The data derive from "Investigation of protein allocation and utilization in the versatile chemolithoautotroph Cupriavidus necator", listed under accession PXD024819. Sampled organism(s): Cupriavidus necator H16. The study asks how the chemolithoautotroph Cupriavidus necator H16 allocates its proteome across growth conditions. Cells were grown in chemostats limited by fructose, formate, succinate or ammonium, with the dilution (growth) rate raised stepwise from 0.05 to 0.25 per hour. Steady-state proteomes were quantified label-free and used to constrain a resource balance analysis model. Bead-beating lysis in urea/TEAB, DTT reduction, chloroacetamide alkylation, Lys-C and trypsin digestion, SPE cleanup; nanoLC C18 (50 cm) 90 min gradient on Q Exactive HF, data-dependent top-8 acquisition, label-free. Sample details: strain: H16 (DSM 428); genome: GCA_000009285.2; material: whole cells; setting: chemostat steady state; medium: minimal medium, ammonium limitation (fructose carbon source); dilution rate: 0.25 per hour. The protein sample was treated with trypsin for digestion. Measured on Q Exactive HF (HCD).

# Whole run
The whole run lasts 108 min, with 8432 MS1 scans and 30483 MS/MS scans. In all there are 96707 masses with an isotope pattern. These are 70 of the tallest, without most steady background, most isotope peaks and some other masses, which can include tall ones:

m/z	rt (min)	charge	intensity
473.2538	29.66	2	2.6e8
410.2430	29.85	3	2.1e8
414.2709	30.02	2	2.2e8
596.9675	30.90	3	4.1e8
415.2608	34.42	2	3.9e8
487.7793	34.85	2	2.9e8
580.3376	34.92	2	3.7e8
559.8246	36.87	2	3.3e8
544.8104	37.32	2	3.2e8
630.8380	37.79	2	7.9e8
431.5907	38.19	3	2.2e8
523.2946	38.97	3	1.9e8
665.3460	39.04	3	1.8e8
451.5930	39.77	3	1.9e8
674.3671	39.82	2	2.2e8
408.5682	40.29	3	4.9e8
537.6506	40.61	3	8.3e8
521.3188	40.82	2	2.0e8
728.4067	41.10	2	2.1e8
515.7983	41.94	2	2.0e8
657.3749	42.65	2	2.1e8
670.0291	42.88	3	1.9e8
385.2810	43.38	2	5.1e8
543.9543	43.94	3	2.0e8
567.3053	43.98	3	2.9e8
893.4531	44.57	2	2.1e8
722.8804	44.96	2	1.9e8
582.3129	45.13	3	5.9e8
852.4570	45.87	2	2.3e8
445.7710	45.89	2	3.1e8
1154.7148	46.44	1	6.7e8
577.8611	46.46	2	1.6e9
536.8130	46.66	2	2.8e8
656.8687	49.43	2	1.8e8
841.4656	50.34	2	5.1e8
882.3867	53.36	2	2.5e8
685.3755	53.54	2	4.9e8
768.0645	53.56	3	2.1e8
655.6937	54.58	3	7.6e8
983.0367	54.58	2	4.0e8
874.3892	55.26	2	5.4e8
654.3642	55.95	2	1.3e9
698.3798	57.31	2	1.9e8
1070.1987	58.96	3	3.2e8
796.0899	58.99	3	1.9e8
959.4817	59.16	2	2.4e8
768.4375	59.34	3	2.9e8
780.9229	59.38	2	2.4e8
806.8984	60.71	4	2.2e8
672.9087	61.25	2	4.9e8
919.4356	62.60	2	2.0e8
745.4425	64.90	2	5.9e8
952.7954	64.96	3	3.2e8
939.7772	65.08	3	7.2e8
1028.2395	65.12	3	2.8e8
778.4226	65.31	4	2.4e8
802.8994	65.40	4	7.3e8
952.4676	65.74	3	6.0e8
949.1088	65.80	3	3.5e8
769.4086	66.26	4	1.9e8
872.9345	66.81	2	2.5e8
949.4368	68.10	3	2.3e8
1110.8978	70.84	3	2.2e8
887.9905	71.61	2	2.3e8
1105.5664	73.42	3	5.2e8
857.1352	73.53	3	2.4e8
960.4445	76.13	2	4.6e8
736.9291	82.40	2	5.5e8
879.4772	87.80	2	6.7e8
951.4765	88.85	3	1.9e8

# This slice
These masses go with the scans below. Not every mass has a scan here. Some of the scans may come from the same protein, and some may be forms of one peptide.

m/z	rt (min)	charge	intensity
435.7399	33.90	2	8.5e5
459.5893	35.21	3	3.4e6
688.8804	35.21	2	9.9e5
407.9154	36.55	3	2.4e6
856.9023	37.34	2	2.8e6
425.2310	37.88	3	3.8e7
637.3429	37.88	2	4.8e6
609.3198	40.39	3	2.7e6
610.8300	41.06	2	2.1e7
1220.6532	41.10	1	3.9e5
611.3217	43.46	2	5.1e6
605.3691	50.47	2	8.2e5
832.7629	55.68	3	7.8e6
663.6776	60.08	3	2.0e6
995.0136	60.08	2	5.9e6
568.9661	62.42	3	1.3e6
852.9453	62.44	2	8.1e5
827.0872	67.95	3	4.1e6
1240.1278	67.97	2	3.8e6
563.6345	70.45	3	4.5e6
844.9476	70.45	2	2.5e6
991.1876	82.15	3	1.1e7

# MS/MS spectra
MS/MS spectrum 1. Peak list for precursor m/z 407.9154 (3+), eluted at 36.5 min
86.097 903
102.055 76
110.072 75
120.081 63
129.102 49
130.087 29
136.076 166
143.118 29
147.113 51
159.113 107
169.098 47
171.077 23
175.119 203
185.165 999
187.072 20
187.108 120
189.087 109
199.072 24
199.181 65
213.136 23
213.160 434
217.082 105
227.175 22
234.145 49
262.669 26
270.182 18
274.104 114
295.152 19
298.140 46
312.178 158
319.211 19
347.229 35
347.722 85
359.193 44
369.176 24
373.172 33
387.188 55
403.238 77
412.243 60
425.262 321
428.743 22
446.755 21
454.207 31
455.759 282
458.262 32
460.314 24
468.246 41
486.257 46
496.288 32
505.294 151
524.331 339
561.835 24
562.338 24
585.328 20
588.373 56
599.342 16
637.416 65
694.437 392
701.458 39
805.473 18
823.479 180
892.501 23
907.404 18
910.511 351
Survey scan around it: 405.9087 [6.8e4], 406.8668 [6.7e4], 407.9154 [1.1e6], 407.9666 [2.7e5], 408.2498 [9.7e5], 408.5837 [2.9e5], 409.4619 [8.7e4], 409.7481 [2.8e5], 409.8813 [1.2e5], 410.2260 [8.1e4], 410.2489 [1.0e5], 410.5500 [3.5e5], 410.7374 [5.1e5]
Sequence: VLVSEGLVLHR, almost certain, 99%
From: GntR family transcriptional regulator (E6A55_00370, A0AAE5ZAU8)
Peaks accounted for:
86.097 immonium L/I
102.055 immonium E
110.072 immonium H
159.113 VS-CO internal
169.098 VS-H2O internal
175.119 y1
185.165 a2
187.072 EG internal
187.108 VS internal
189.087 SE-CO internal
199.072 SE-H2O internal
213.136 y3(2+)
213.160 b2
217.082 SE internal
262.669 y4(2+)
270.182 GLV internal
274.104 SEG internal
295.152 y2-NH3
312.178 y2
319.211 y5(2+)
347.722 y6(2+)
373.172 VSEG internal
387.188 SEGL internal
403.238 y7-H2O(2+)
412.243 y7(2+)
425.262 y3
446.755 y8-H2O(2+)
455.759 y8(2+)
496.288 y9-H2O(2+)
505.294 y9(2+)
524.331 y4
561.835 y10(2+)
562.338 y10(2+)+i
585.328 b6
637.416 y5
694.437 y6
805.473 y7-H2O
823.479 y7
892.501 y8-H2O
910.511 y8

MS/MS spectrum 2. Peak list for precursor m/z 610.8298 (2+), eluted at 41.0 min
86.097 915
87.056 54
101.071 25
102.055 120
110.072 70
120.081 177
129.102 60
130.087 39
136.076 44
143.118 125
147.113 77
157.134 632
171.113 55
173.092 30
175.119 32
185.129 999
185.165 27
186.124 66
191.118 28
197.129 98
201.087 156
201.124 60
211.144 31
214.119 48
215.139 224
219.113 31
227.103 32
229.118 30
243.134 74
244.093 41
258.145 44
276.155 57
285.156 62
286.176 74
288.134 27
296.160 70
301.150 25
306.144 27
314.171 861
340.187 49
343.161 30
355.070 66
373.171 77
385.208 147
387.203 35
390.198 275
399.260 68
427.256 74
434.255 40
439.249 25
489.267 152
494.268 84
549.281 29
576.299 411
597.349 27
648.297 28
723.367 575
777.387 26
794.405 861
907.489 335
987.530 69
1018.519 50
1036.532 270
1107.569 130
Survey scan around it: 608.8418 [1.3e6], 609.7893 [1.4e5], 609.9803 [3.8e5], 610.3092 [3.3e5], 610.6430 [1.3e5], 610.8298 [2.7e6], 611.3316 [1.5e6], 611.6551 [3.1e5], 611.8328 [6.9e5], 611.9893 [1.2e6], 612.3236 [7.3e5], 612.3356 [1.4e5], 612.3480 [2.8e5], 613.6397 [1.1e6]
Sequence: LAEIAFSVNEK, almost certain, 99%
From: ATP-dependent protease ATPase subunit HslU (hslU, Q0KF69)
Peaks accounted for:
86.097 immonium L/I
87.056 immonium N
102.055 immonium E
120.081 immonium F
129.102 y1-H2O
130.087 y1-NH3
147.113 y1
157.134 a2
173.092 AE-CO internal
185.129 b2
186.124 VN-CO internal
191.118 AF-CO internal
201.087 AE internal
214.119 VN internal
215.139 EI-CO internal
219.113 AF internal
243.134 EI internal
244.093 NE internal
258.145 y2-H2O
276.155 y2
286.176 a3
288.134 AFS-H2O internal
296.160 b3-H2O
301.150 SVN internal
306.144 AFS internal
314.171 b3
343.161 VNE internal
373.171 y3-NH3
385.208 AEIA internal
390.198 y3
399.260 a4
427.256 b4
489.267 y4
576.299 y5
723.367 y6
794.405 y7
907.489 y8
1018.519 y9-H2O
1036.532 y9
1107.569 y10

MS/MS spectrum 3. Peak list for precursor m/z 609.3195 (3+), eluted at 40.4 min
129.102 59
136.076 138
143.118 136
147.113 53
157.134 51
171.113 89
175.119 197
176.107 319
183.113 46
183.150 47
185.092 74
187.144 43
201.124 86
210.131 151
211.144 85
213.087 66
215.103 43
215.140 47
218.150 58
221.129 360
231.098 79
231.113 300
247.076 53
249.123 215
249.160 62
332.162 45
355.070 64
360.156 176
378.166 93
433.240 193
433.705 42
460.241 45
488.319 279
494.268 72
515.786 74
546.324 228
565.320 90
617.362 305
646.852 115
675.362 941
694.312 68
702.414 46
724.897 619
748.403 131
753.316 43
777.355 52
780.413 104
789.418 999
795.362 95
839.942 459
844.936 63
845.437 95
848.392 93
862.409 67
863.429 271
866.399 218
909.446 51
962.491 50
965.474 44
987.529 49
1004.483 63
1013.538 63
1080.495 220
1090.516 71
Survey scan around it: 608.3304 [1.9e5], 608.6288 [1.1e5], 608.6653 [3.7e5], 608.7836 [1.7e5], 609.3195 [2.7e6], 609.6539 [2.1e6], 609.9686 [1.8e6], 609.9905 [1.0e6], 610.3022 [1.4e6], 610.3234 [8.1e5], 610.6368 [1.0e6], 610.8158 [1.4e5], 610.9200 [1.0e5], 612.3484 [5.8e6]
Sequence: FTEVGYVGRDVDTIVR, almost certain, 99%
From: ATP-dependent protease ATPase subunit HslU (hslU, Q0KF69)
Peaks accounted for:
136.076 immonium Y
175.119 y1
187.144 TI-CO internal
213.087 TE-H2O internal
215.103 DV internal
215.140 TI internal
221.129 a2
231.098 TE internal
231.113 b2-H2O
249.123 b2
360.156 b3-H2O
378.166 b3
488.319 y4
515.786 y9(2+)
565.320 y10(2+)
646.852 y11(2+)
675.362 y12(2+)
702.414 y6
724.897 y13(2+)
780.413 y14-H2O(2+)
789.418 y14(2+)
839.942 y15(2+)
1013.538 y9-NH3
Probable co-eluting peptide: GIDGHDVTAVDMAISQAK, 3+, precursor 609.97. Ions: y1 147.113, b2 171.113, y2 218.150, y4 433.240, y5 546.324, y6 617.362, b7 694.312, y7 748.403, b8 795.362, y8 863.429, b9 866.399, b10 965.474, b11 1080.495

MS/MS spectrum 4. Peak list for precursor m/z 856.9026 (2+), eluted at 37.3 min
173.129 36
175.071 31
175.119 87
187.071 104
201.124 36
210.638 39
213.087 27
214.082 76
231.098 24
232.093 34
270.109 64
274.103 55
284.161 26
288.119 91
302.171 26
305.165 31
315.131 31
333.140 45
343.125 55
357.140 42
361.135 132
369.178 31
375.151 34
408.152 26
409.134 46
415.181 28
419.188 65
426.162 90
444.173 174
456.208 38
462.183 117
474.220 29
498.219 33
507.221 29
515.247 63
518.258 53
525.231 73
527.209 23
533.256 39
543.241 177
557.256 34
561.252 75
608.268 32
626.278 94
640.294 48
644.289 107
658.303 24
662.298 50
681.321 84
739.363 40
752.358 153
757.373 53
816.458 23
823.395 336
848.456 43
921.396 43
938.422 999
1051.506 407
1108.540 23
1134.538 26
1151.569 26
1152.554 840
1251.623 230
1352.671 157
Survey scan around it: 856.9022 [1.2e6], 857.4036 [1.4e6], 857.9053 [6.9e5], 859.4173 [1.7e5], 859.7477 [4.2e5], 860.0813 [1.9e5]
Sequence: SSGETVTIDAAYVDER, almost certain, 99%
From: ATP-dependent protease ATPase subunit HslU (hslU, Q0KF69) (or a close relative)
Peaks accounted for:
173.129 TV-CO internal
175.071 b2
175.119 y1
187.071 GE internal
201.124 TV internal
213.087 ET-H2O internal
214.082 b3-H2O
231.098 ET internal
232.093 b3
270.109 GET-H2O internal
274.103 SGE internal
284.161 TVT-H2O internal
288.119 GET internal
302.171 TVT internal
333.140 a4
343.125 b4-H2O
361.135 b4
375.151 SGET internal
419.188 y3
444.173 b5-H2O
462.183 b5
518.258 y4
533.256 a6
543.241 b6-H2O
561.252 b6
644.289 b7-H2O
662.298 b7
681.321 y5
752.358 y6
757.373 b8-H2O
823.395 y7
921.396 y8-NH3
938.422 y8
1051.506 y9
1134.538 y10-H2O
1152.554 y10
1251.623 y11
1352.671 y12

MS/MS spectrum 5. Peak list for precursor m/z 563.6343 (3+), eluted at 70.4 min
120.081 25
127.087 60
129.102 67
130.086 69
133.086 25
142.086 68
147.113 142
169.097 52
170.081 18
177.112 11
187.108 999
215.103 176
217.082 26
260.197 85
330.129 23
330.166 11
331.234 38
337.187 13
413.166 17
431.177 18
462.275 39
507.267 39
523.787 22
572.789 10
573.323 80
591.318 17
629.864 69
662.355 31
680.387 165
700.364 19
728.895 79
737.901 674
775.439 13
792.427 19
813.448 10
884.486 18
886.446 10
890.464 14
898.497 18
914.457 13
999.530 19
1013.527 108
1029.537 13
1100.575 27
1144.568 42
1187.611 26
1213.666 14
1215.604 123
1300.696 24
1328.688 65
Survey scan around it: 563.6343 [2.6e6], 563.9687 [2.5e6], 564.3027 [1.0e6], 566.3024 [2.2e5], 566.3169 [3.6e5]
Sequence: DVDTIVRDLAEMAIK, almost certain, 99%
From: ATP-dependent protease ATPase subunit HslU (hslU, Q0KF69)
Peaks accounted for:
129.102 y1-H2O
130.086 y1-NH3
147.113 y1
187.108 a2
215.103 b2
217.082 DT internal
260.197 y2
330.129 b3
330.166 DTI internal
331.234 y3
413.166 b4-H2O
431.177 b4
462.275 y4
523.787 y9(2+)
573.323 y10(2+)
591.318 y5
629.864 y11(2+)
662.355 y6
680.387 y12(2+)
728.895 y13-H2O(2+)
737.901 y13(2+)
775.439 y7
890.464 y8
914.457 b8
1029.537 y9-NH3

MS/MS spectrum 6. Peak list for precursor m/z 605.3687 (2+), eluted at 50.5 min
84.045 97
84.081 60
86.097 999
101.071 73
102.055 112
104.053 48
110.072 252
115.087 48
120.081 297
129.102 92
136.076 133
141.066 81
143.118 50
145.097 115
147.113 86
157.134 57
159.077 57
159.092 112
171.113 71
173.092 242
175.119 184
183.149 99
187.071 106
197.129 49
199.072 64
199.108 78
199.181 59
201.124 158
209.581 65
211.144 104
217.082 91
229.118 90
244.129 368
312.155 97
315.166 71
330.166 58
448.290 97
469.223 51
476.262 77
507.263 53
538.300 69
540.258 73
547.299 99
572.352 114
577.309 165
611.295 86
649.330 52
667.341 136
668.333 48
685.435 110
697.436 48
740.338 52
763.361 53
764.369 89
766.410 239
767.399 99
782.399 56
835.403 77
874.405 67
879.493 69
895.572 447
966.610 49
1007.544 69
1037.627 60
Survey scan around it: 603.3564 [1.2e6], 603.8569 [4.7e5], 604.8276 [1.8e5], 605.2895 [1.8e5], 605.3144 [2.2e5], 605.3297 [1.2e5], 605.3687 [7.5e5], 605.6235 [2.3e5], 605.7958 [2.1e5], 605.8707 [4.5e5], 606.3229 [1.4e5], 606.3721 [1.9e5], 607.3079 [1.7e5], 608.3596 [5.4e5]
Sequence: TAAAPLLGLNLR, almost certain, 99%
From: Response regulator containing sigma54 activator and Fis-type DNA-binding domains (H16_A3237, Q0K6Q9)
Peaks accounted for:
86.097 immonium L/I
145.097 a2
173.092 b2
175.119 y1
244.129 b3
315.166 b4
448.290 y8(2+)
572.352 y5
685.435 y6
895.572 y8
966.610 y9

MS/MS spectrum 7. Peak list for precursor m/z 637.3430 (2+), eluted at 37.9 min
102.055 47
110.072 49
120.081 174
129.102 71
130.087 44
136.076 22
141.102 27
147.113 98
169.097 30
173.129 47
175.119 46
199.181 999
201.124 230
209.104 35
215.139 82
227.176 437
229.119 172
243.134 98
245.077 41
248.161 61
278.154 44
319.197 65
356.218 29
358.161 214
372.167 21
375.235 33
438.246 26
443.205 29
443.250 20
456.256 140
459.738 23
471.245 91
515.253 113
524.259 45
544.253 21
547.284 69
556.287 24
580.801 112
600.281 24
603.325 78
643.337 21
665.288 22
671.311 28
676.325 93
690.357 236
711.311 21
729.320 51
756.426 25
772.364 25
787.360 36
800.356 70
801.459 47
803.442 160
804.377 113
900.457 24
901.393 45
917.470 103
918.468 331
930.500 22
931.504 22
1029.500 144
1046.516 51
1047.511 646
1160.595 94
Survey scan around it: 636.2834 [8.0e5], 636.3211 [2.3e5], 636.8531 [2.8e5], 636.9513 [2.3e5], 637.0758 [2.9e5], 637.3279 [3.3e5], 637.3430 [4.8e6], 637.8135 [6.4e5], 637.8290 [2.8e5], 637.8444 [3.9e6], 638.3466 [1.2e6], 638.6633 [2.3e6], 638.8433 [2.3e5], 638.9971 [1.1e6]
Sequence: LLEDLSFHATK, almost certain, 99%
From: ATP-dependent protease ATPase subunit HslU (hslU, Q0KF69)
Peaks accounted for:
102.055 immonium E
110.072 immonium H
120.081 immonium F
129.102 y1-H2O
130.087 y1-NH3
147.113 y1
173.129 LS-CO internal
199.181 a2
201.124 LS internal
209.104 HA internal
215.139 LE-CO internal
227.176 b2
229.119 DL internal
243.134 LE internal
245.077 ED internal
248.161 y2
319.197 y3
356.218 b3
358.161 LED internal
372.167 SFH internal
438.246 y4-H2O
443.205 SFHA internal
443.250 a4
456.256 y4
459.738 y8(2+)
471.245 b4
515.253 y9-H2O(2+)
524.259 y9(2+)
580.801 y10(2+)
603.325 y5
690.357 y6
803.442 y7
900.457 y8-H2O
918.468 y8
1029.500 y9-H2O
1047.511 y9
1160.595 y10

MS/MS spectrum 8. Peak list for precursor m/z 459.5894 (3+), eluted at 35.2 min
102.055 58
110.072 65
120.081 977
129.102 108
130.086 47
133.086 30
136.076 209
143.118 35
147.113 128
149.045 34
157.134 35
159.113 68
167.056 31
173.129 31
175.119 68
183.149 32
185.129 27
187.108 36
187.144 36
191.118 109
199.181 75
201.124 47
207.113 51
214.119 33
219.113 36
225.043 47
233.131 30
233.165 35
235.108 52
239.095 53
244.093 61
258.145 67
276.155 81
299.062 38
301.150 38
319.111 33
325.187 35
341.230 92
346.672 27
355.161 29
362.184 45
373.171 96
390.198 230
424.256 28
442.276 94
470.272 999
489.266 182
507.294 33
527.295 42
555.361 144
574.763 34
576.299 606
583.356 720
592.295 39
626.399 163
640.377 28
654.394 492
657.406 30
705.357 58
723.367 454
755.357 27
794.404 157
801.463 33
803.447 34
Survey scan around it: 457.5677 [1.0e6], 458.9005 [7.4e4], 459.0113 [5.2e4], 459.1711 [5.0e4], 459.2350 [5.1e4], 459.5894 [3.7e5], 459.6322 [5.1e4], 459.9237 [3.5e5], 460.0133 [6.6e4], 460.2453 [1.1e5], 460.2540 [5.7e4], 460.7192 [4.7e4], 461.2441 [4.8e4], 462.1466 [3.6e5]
Compared with scan 2, the neutral mass is about 156.10 Da heavier. The peaks in common include scan 2's y1, y2, y3, y4, y5, y6 and y7. Moved by the same mass: that scan's b2 to 341.230 (b3 here), b3 to 470.272 (b4 here), b4 to 583.356 (b5 here).
Sequence: RLAEIAFSVNEK, almost certain, 99%
From: ATP-dependent protease ATPase subunit HslU (hslU, Q0KF69)
Peaks accounted for:
102.055 immonium E
120.081 immonium F
129.102 y1-H2O
130.086 y1-NH3
147.113 y1
157.134 LA-CO internal
159.113 SV-CO internal
185.129 LA internal
187.108 SV internal
191.118 AF-CO internal
207.113 FS-CO internal
214.119 VN internal
219.113 AF internal
235.108 FS internal
244.093 NE internal
258.145 y2-H2O
276.155 y2
301.150 SVN internal
341.230 b3
362.184 y6(2+)
373.171 y3-NH3
390.198 y3
442.276 a4
470.272 b4
489.266 y4
555.361 a5
576.299 y5
583.356 b5
626.399 a6
654.394 b6
705.357 y6-H2O
723.367 y6
794.404 y7
801.463 b7

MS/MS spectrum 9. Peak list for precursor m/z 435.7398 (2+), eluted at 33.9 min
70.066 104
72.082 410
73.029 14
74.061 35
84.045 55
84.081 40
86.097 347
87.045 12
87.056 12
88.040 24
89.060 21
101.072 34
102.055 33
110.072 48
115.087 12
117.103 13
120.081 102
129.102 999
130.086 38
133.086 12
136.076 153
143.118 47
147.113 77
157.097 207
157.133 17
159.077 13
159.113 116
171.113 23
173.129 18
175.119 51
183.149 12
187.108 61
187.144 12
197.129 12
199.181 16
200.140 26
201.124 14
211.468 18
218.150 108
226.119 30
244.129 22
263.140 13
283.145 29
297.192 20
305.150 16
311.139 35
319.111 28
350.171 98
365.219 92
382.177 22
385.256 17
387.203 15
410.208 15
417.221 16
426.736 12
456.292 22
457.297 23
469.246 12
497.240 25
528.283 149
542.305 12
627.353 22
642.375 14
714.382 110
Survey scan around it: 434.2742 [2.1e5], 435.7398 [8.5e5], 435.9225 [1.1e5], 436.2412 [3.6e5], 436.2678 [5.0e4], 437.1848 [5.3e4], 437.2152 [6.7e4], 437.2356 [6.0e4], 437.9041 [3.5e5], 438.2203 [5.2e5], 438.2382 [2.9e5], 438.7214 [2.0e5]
Sequence: GVSVYFAK, almost certain, 99%
From: Amidase related to nicotinamidase (H16_B0623, Q0K3K4)
Peaks accounted for:
72.082 immonium V
84.081 immonium K-NH3
120.081 immonium F
129.102 a2
130.086 y1-NH3
136.076 immonium Y
147.113 y1
157.097 b2
159.113 VS-CO internal
187.108 VS internal
200.140 y2-H2O
201.124 y2-NH3
218.150 y2
226.119 b3-H2O
244.129 b3
263.140 VY internal
283.145 YF-CO internal
311.139 YF internal
350.171 SVY internal
365.219 y3
382.177 YFA internal
410.208 VYF internal
426.736 p-H2O(2+)
497.240 SVYF internal
528.283 y4
627.353 y5
714.382 y6

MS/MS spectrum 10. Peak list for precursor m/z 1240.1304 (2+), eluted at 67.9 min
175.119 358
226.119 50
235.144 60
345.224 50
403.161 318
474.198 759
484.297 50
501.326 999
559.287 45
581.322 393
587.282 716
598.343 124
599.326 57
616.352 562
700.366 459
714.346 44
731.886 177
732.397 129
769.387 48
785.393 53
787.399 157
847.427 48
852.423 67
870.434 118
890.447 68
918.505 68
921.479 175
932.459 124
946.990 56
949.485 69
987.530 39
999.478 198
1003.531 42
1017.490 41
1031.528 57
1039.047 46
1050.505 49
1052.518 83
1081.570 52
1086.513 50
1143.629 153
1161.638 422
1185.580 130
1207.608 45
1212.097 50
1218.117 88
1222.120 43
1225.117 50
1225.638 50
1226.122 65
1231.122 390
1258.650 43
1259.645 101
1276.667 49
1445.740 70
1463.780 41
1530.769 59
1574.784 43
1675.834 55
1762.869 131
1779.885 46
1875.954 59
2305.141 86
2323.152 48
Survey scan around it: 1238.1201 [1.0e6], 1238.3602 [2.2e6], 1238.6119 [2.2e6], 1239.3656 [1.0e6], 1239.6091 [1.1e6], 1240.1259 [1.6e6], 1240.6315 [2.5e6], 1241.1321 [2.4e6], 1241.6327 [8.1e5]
Sequence: (pyro)-QYQALLSTESVDLVFADDGIRR, almost certain, 99%
From: ATP-dependent protease ATPase subunit HslU (hslU, Q0KF69)
Peaks accounted for:
175.119 y1
403.161 b3
474.198 b4
484.297 y4-NH3
501.326 y4
559.287 a5
587.282 b5
598.343 y5-H2O
599.326 y5-NH3
616.352 y5
700.366 b6
731.886 y13(2+)
769.387 b7-H2O
785.393 y7-NH3
787.399 b7
870.434 b8-H2O
890.447 y16(2+)
932.459 y8-NH3
946.990 y17(2+)
949.485 y8
999.478 b9-H2O
1003.531 y18(2+)
1017.490 b9
1031.528 y9-NH3
1039.047 y19(2+)
1086.513 b10-H2O
1143.629 y10-H2O
1161.638 y10
1185.580 b11-H2O
1231.122 p-H2O(2+)
1258.650 y11-H2O
1259.645 y11-NH3
1276.667 y11
1445.740 y13-NH3
1530.769 b14
1574.784 y14-NH3
1675.834 y15-NH3
1762.869 y16-NH3
1779.885 y16
1875.954 y17-NH3
2305.141 b21

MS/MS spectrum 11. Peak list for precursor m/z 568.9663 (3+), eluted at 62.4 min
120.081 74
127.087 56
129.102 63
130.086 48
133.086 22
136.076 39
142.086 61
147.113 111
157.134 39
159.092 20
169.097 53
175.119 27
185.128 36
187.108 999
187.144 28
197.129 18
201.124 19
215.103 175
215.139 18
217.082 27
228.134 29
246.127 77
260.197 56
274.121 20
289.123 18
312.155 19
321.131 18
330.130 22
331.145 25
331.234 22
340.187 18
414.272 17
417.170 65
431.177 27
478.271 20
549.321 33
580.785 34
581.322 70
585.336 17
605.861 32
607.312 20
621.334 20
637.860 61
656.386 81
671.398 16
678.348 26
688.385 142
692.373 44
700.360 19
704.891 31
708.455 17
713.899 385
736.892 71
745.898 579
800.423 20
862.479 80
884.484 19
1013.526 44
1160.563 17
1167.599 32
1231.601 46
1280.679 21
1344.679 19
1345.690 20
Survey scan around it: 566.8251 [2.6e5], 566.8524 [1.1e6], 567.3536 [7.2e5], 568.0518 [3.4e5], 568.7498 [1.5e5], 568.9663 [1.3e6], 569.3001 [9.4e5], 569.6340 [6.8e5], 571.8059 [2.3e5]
Against scan 5, the neutral mass is about 16.00 Da heavier. The peaks in common include that scan's b2, b3, b4, y1, y2 and y3. Moved by the same mass, divided by the ion's charge: scan 5's y4 to 478.271, y5 to 607.312, y6 to 678.348, y10(2+) to 581.322, y11(2+) to 637.860.
Sequence: DVDTIVRDLAEM(ox)AIK, almost certain, 99%
From: ATP-dependent protease ATPase subunit HslU (hslU, Q0KF69)
Peaks accounted for:
129.102 y1-H2O
130.086 y1-NH3
147.113 y1
157.134 LA-CO internal
185.128 LA internal
187.108 a2
187.144 TI-CO internal
197.129 TI-H2O internal
215.103 b2
215.139 TI internal
217.082 DT internal
260.197 y2
330.130 b3
331.234 y3
414.272 y4-CH4SO
431.177 b4
478.271 y4
549.321 y10-CH4SO(2+)
581.322 y10(2+)
605.861 y11-CH4SO(2+)
607.312 y5
637.860 y11(2+)
656.386 y12-CH4SO(2+)
678.348 y6
688.385 y12(2+)
713.899 y13-CH4SO(2+)
736.892 y13-H2O(2+)
745.898 y13(2+)

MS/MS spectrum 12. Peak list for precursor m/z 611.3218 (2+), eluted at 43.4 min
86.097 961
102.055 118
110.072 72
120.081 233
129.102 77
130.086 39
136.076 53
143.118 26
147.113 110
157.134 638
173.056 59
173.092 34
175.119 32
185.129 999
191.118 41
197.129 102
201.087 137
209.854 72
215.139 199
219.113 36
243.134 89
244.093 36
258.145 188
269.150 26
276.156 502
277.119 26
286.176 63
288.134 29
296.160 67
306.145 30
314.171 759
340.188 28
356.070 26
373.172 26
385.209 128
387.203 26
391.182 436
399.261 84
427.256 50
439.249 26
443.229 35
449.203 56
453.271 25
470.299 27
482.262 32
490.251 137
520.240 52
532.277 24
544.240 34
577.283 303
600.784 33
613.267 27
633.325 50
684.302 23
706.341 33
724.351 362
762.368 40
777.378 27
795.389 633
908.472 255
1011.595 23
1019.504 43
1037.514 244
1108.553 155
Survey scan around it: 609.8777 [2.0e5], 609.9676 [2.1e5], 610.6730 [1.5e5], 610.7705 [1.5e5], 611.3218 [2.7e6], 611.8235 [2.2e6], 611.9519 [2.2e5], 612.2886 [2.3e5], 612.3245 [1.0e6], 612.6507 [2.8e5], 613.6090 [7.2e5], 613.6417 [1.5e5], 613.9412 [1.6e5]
Compared with scan 2, the neutral mass is about 0.98 Da heavier. Shared peaks include that scan's b2, b3, b4, y1 and y2. Moved by the same mass: scan 2's y3 to 391.182, y4 to 490.251, y5 to 577.283, y6 to 724.351, y7 to 795.389.
Sequence: LAEIAFSVN(deam)EK, almost certain, 99%
From: ATP-dependent protease ATPase subunit HslU (hslU, Q0KF69)
Peaks accounted for:
86.097 immonium L/I
102.055 immonium E
120.081 immonium F
129.102 y1-H2O
130.086 y1-NH3
147.113 y1
157.134 a2
173.092 AE-CO internal
185.129 b2
191.118 AF-CO internal
201.087 AE internal
215.139 EI-CO internal
219.113 AF internal
243.134 EI internal
258.145 y2-H2O
276.156 y2
286.176 a3
288.134 AFS-H2O internal
296.160 b3-H2O
306.145 AFS internal
314.171 b3
373.172 y3-H2O
385.209 AEIA internal
391.182 y3
399.261 a4
427.256 b4
449.203 FSVN(deam) internal
490.251 y4
577.283 y5
706.341 y6-H2O
724.351 y6
777.378 y7-H2O
795.389 y7
908.472 y8
1019.504 y9-H2O
1037.514 y9
1108.553 y10

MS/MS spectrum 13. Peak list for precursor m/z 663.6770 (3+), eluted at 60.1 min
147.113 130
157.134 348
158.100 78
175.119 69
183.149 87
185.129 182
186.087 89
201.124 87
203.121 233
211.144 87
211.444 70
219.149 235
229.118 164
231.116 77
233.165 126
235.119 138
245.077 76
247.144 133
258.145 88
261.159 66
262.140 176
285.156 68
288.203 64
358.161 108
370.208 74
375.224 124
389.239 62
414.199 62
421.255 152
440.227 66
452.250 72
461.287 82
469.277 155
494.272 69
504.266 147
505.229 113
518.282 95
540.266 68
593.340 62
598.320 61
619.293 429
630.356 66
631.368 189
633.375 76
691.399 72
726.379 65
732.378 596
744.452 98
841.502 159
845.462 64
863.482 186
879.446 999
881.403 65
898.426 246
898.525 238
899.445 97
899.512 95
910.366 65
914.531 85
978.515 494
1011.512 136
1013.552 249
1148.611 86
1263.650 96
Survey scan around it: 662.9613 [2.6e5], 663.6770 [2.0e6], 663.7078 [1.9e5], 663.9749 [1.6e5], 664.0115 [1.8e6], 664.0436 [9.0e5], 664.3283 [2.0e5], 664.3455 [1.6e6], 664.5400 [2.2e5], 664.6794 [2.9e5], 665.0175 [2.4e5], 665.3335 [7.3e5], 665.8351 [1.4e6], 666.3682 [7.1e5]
Sequence: AIANVEQN(deam)GIVFLDEIDK, almost certain, 98%
From: ATP-dependent protease ATPase subunit HslU (hslU, Q0KF69)
Peaks accounted for:
147.113 y1
157.134 a2
185.129 b2
186.087 AN internal
201.124 VE-CO internal
219.149 VF-CO internal
229.118 VE internal
233.165 FL-CO internal
245.077 DE internal
247.144 VF internal
261.159 FL internal
262.140 y2
285.156 ANV internal
358.161 LDE internal
370.208 b4
375.224 y3
414.199 ANVE internal
440.227 y7(2+)
452.250 b5-NH3
469.277 b5
504.266 y4
505.229 FLDE internal
598.320 b6
619.293 y5
726.379 b7
732.378 y6
879.446 y7
881.403 b9-NH3
898.426 b9
978.515 y8
1011.512 b10
1148.611 y10
1263.650 y11

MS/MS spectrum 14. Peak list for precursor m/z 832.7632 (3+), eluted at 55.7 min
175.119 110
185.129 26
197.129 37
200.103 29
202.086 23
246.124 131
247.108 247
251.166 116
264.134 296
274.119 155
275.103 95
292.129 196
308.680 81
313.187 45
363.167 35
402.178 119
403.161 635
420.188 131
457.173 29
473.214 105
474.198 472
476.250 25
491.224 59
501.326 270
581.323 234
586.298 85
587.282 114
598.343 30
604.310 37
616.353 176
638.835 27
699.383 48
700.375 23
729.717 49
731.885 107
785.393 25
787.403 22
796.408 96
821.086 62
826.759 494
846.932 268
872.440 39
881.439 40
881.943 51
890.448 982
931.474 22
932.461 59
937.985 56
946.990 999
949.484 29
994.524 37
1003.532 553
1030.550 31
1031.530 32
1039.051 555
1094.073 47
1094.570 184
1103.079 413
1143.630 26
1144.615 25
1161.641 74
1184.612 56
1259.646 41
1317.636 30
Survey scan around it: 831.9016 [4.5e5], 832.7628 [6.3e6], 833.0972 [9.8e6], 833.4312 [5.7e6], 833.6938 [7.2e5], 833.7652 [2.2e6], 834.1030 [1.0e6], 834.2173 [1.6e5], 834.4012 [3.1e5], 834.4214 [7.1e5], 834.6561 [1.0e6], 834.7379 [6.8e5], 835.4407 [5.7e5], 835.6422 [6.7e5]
Relative to scan 10, this peptide measures about 17.02 Da heavier. The peaks in common include scan 10's y5, y8, y10, y13(2+), y16(2+), y17(2+), y18(2+) and y19(2+). Shifted by that mass: that scan's b3 to 420.188, b4 to 491.224, b5 to 604.310.
Sequence: QYQALLSTESVDLVFADDGIRR, almost certain, 99%
From: ATP-dependent protease ATPase subunit HslU (hslU, Q0KF69)
Peaks accounted for:
175.119 y1
185.129 AL internal
200.103 QA internal
251.166 y4(2+)
264.134 a2
274.119 b2-H2O
275.103 b2-NH3
292.129 b2
308.680 y5(2+)
313.187 QAL internal
363.167 YQA internal
402.178 b3-H2O
403.161 b3-NH3
420.188 b3
473.214 b4-H2O
474.198 b4-NH3
476.250 YQAL internal
491.224 b4
501.326 y4
581.323 y10(2+)
586.298 b5-H2O
587.282 b5-NH3
598.343 y5-H2O
604.310 b5
616.353 y5
638.835 y11(2+)
699.383 b6-H2O
731.885 y13(2+)
785.393 y7-NH3
787.403 b7-NH3
796.408 y14(2+)
826.759 p-H2O(3+)
846.932 y15(2+)
881.439 y16-H2O(2+)
881.943 y16-NH3(2+)
890.448 y16(2+)
931.474 y8-H2O
932.461 y8-NH3
937.985 y17-H2O(2+)
946.990 y17(2+)
949.484 y8
994.524 y18-H2O(2+)
1003.532 y18(2+)
1030.550 y9-H2O
1031.530 y9-NH3
1039.051 y19(2+)
1094.073 y20-H2O(2+)
1094.570 y20-NH3(2+)
1103.079 y20(2+)
1143.630 y10-H2O
1144.615 y10-NH3
1161.641 y10
1184.612 y21(2+)
1259.646 y11-NH3
1317.636 b12-H2O

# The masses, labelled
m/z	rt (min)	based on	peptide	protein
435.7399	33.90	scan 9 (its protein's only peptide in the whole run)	GVSVYFAK	Amidase related to nicotinamidase (Q0K3K4) (rests on one peptide)
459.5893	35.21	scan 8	RLAEIAFSVNEK	hslU
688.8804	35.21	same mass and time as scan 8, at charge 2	RLAEIAFSVNEK	hslU
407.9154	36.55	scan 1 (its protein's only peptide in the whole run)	VLVSEGLVLHR	GntR family transcriptional regulator (A0AAE5ZAU8) (rests on one peptide)
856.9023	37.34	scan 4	SSGETVTIDAAYVDER	hslU (or a close relative)
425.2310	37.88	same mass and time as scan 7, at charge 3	LLEDLSFHATK	hslU
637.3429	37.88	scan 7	LLEDLSFHATK	hslU
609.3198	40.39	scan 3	FTEVGYVGRDVDTIVR	hslU
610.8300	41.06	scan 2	LAEIAFSVNEK	hslU
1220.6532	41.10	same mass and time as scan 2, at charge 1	LAEIAFSVNEK	hslU
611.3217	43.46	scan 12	LAEIAFSVN(deam)EK	hslU
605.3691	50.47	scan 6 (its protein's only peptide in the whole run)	TAAAPLLGLNLR	Response regulator containing sigma54 activator and Fis-type DNA-binding domains (Q0K6Q9) (rests on one peptide)
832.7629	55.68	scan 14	QYQALLSTESVDLVFADDGIRR	hslU
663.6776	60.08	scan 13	AIANVEQN(deam)GIVFLDEIDK	hslU
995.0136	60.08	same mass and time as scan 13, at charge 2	AIANVEQN(deam)GIVFLDEIDK	hslU
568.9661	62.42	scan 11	DVDTIVRDLAEM(ox)AIK	hslU
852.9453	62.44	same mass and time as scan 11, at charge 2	DVDTIVRDLAEM(ox)AIK	hslU
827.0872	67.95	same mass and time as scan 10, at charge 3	(pyro)-QYQALLSTESVDLVFADDGIRR	hslU
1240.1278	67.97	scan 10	(pyro)-QYQALLSTESVDLVFADDGIRR	hslU
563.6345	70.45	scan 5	DVDTIVRDLAEMAIK	hslU
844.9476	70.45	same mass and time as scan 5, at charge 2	DVDTIVRDLAEMAIK	hslU
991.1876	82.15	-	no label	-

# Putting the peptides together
- Scans 2, 3, 4, 5, 7, 8, 10, 11, 12, 13 and 14: 8 peptides of ATP-dependent protease ATPase subunit HslU (hslU, Q0KF69). These scans cover residues 87-110, 243-260, 354-386 and 402-428 of its 443 residues. 1 of the peptides could also come from a close relative.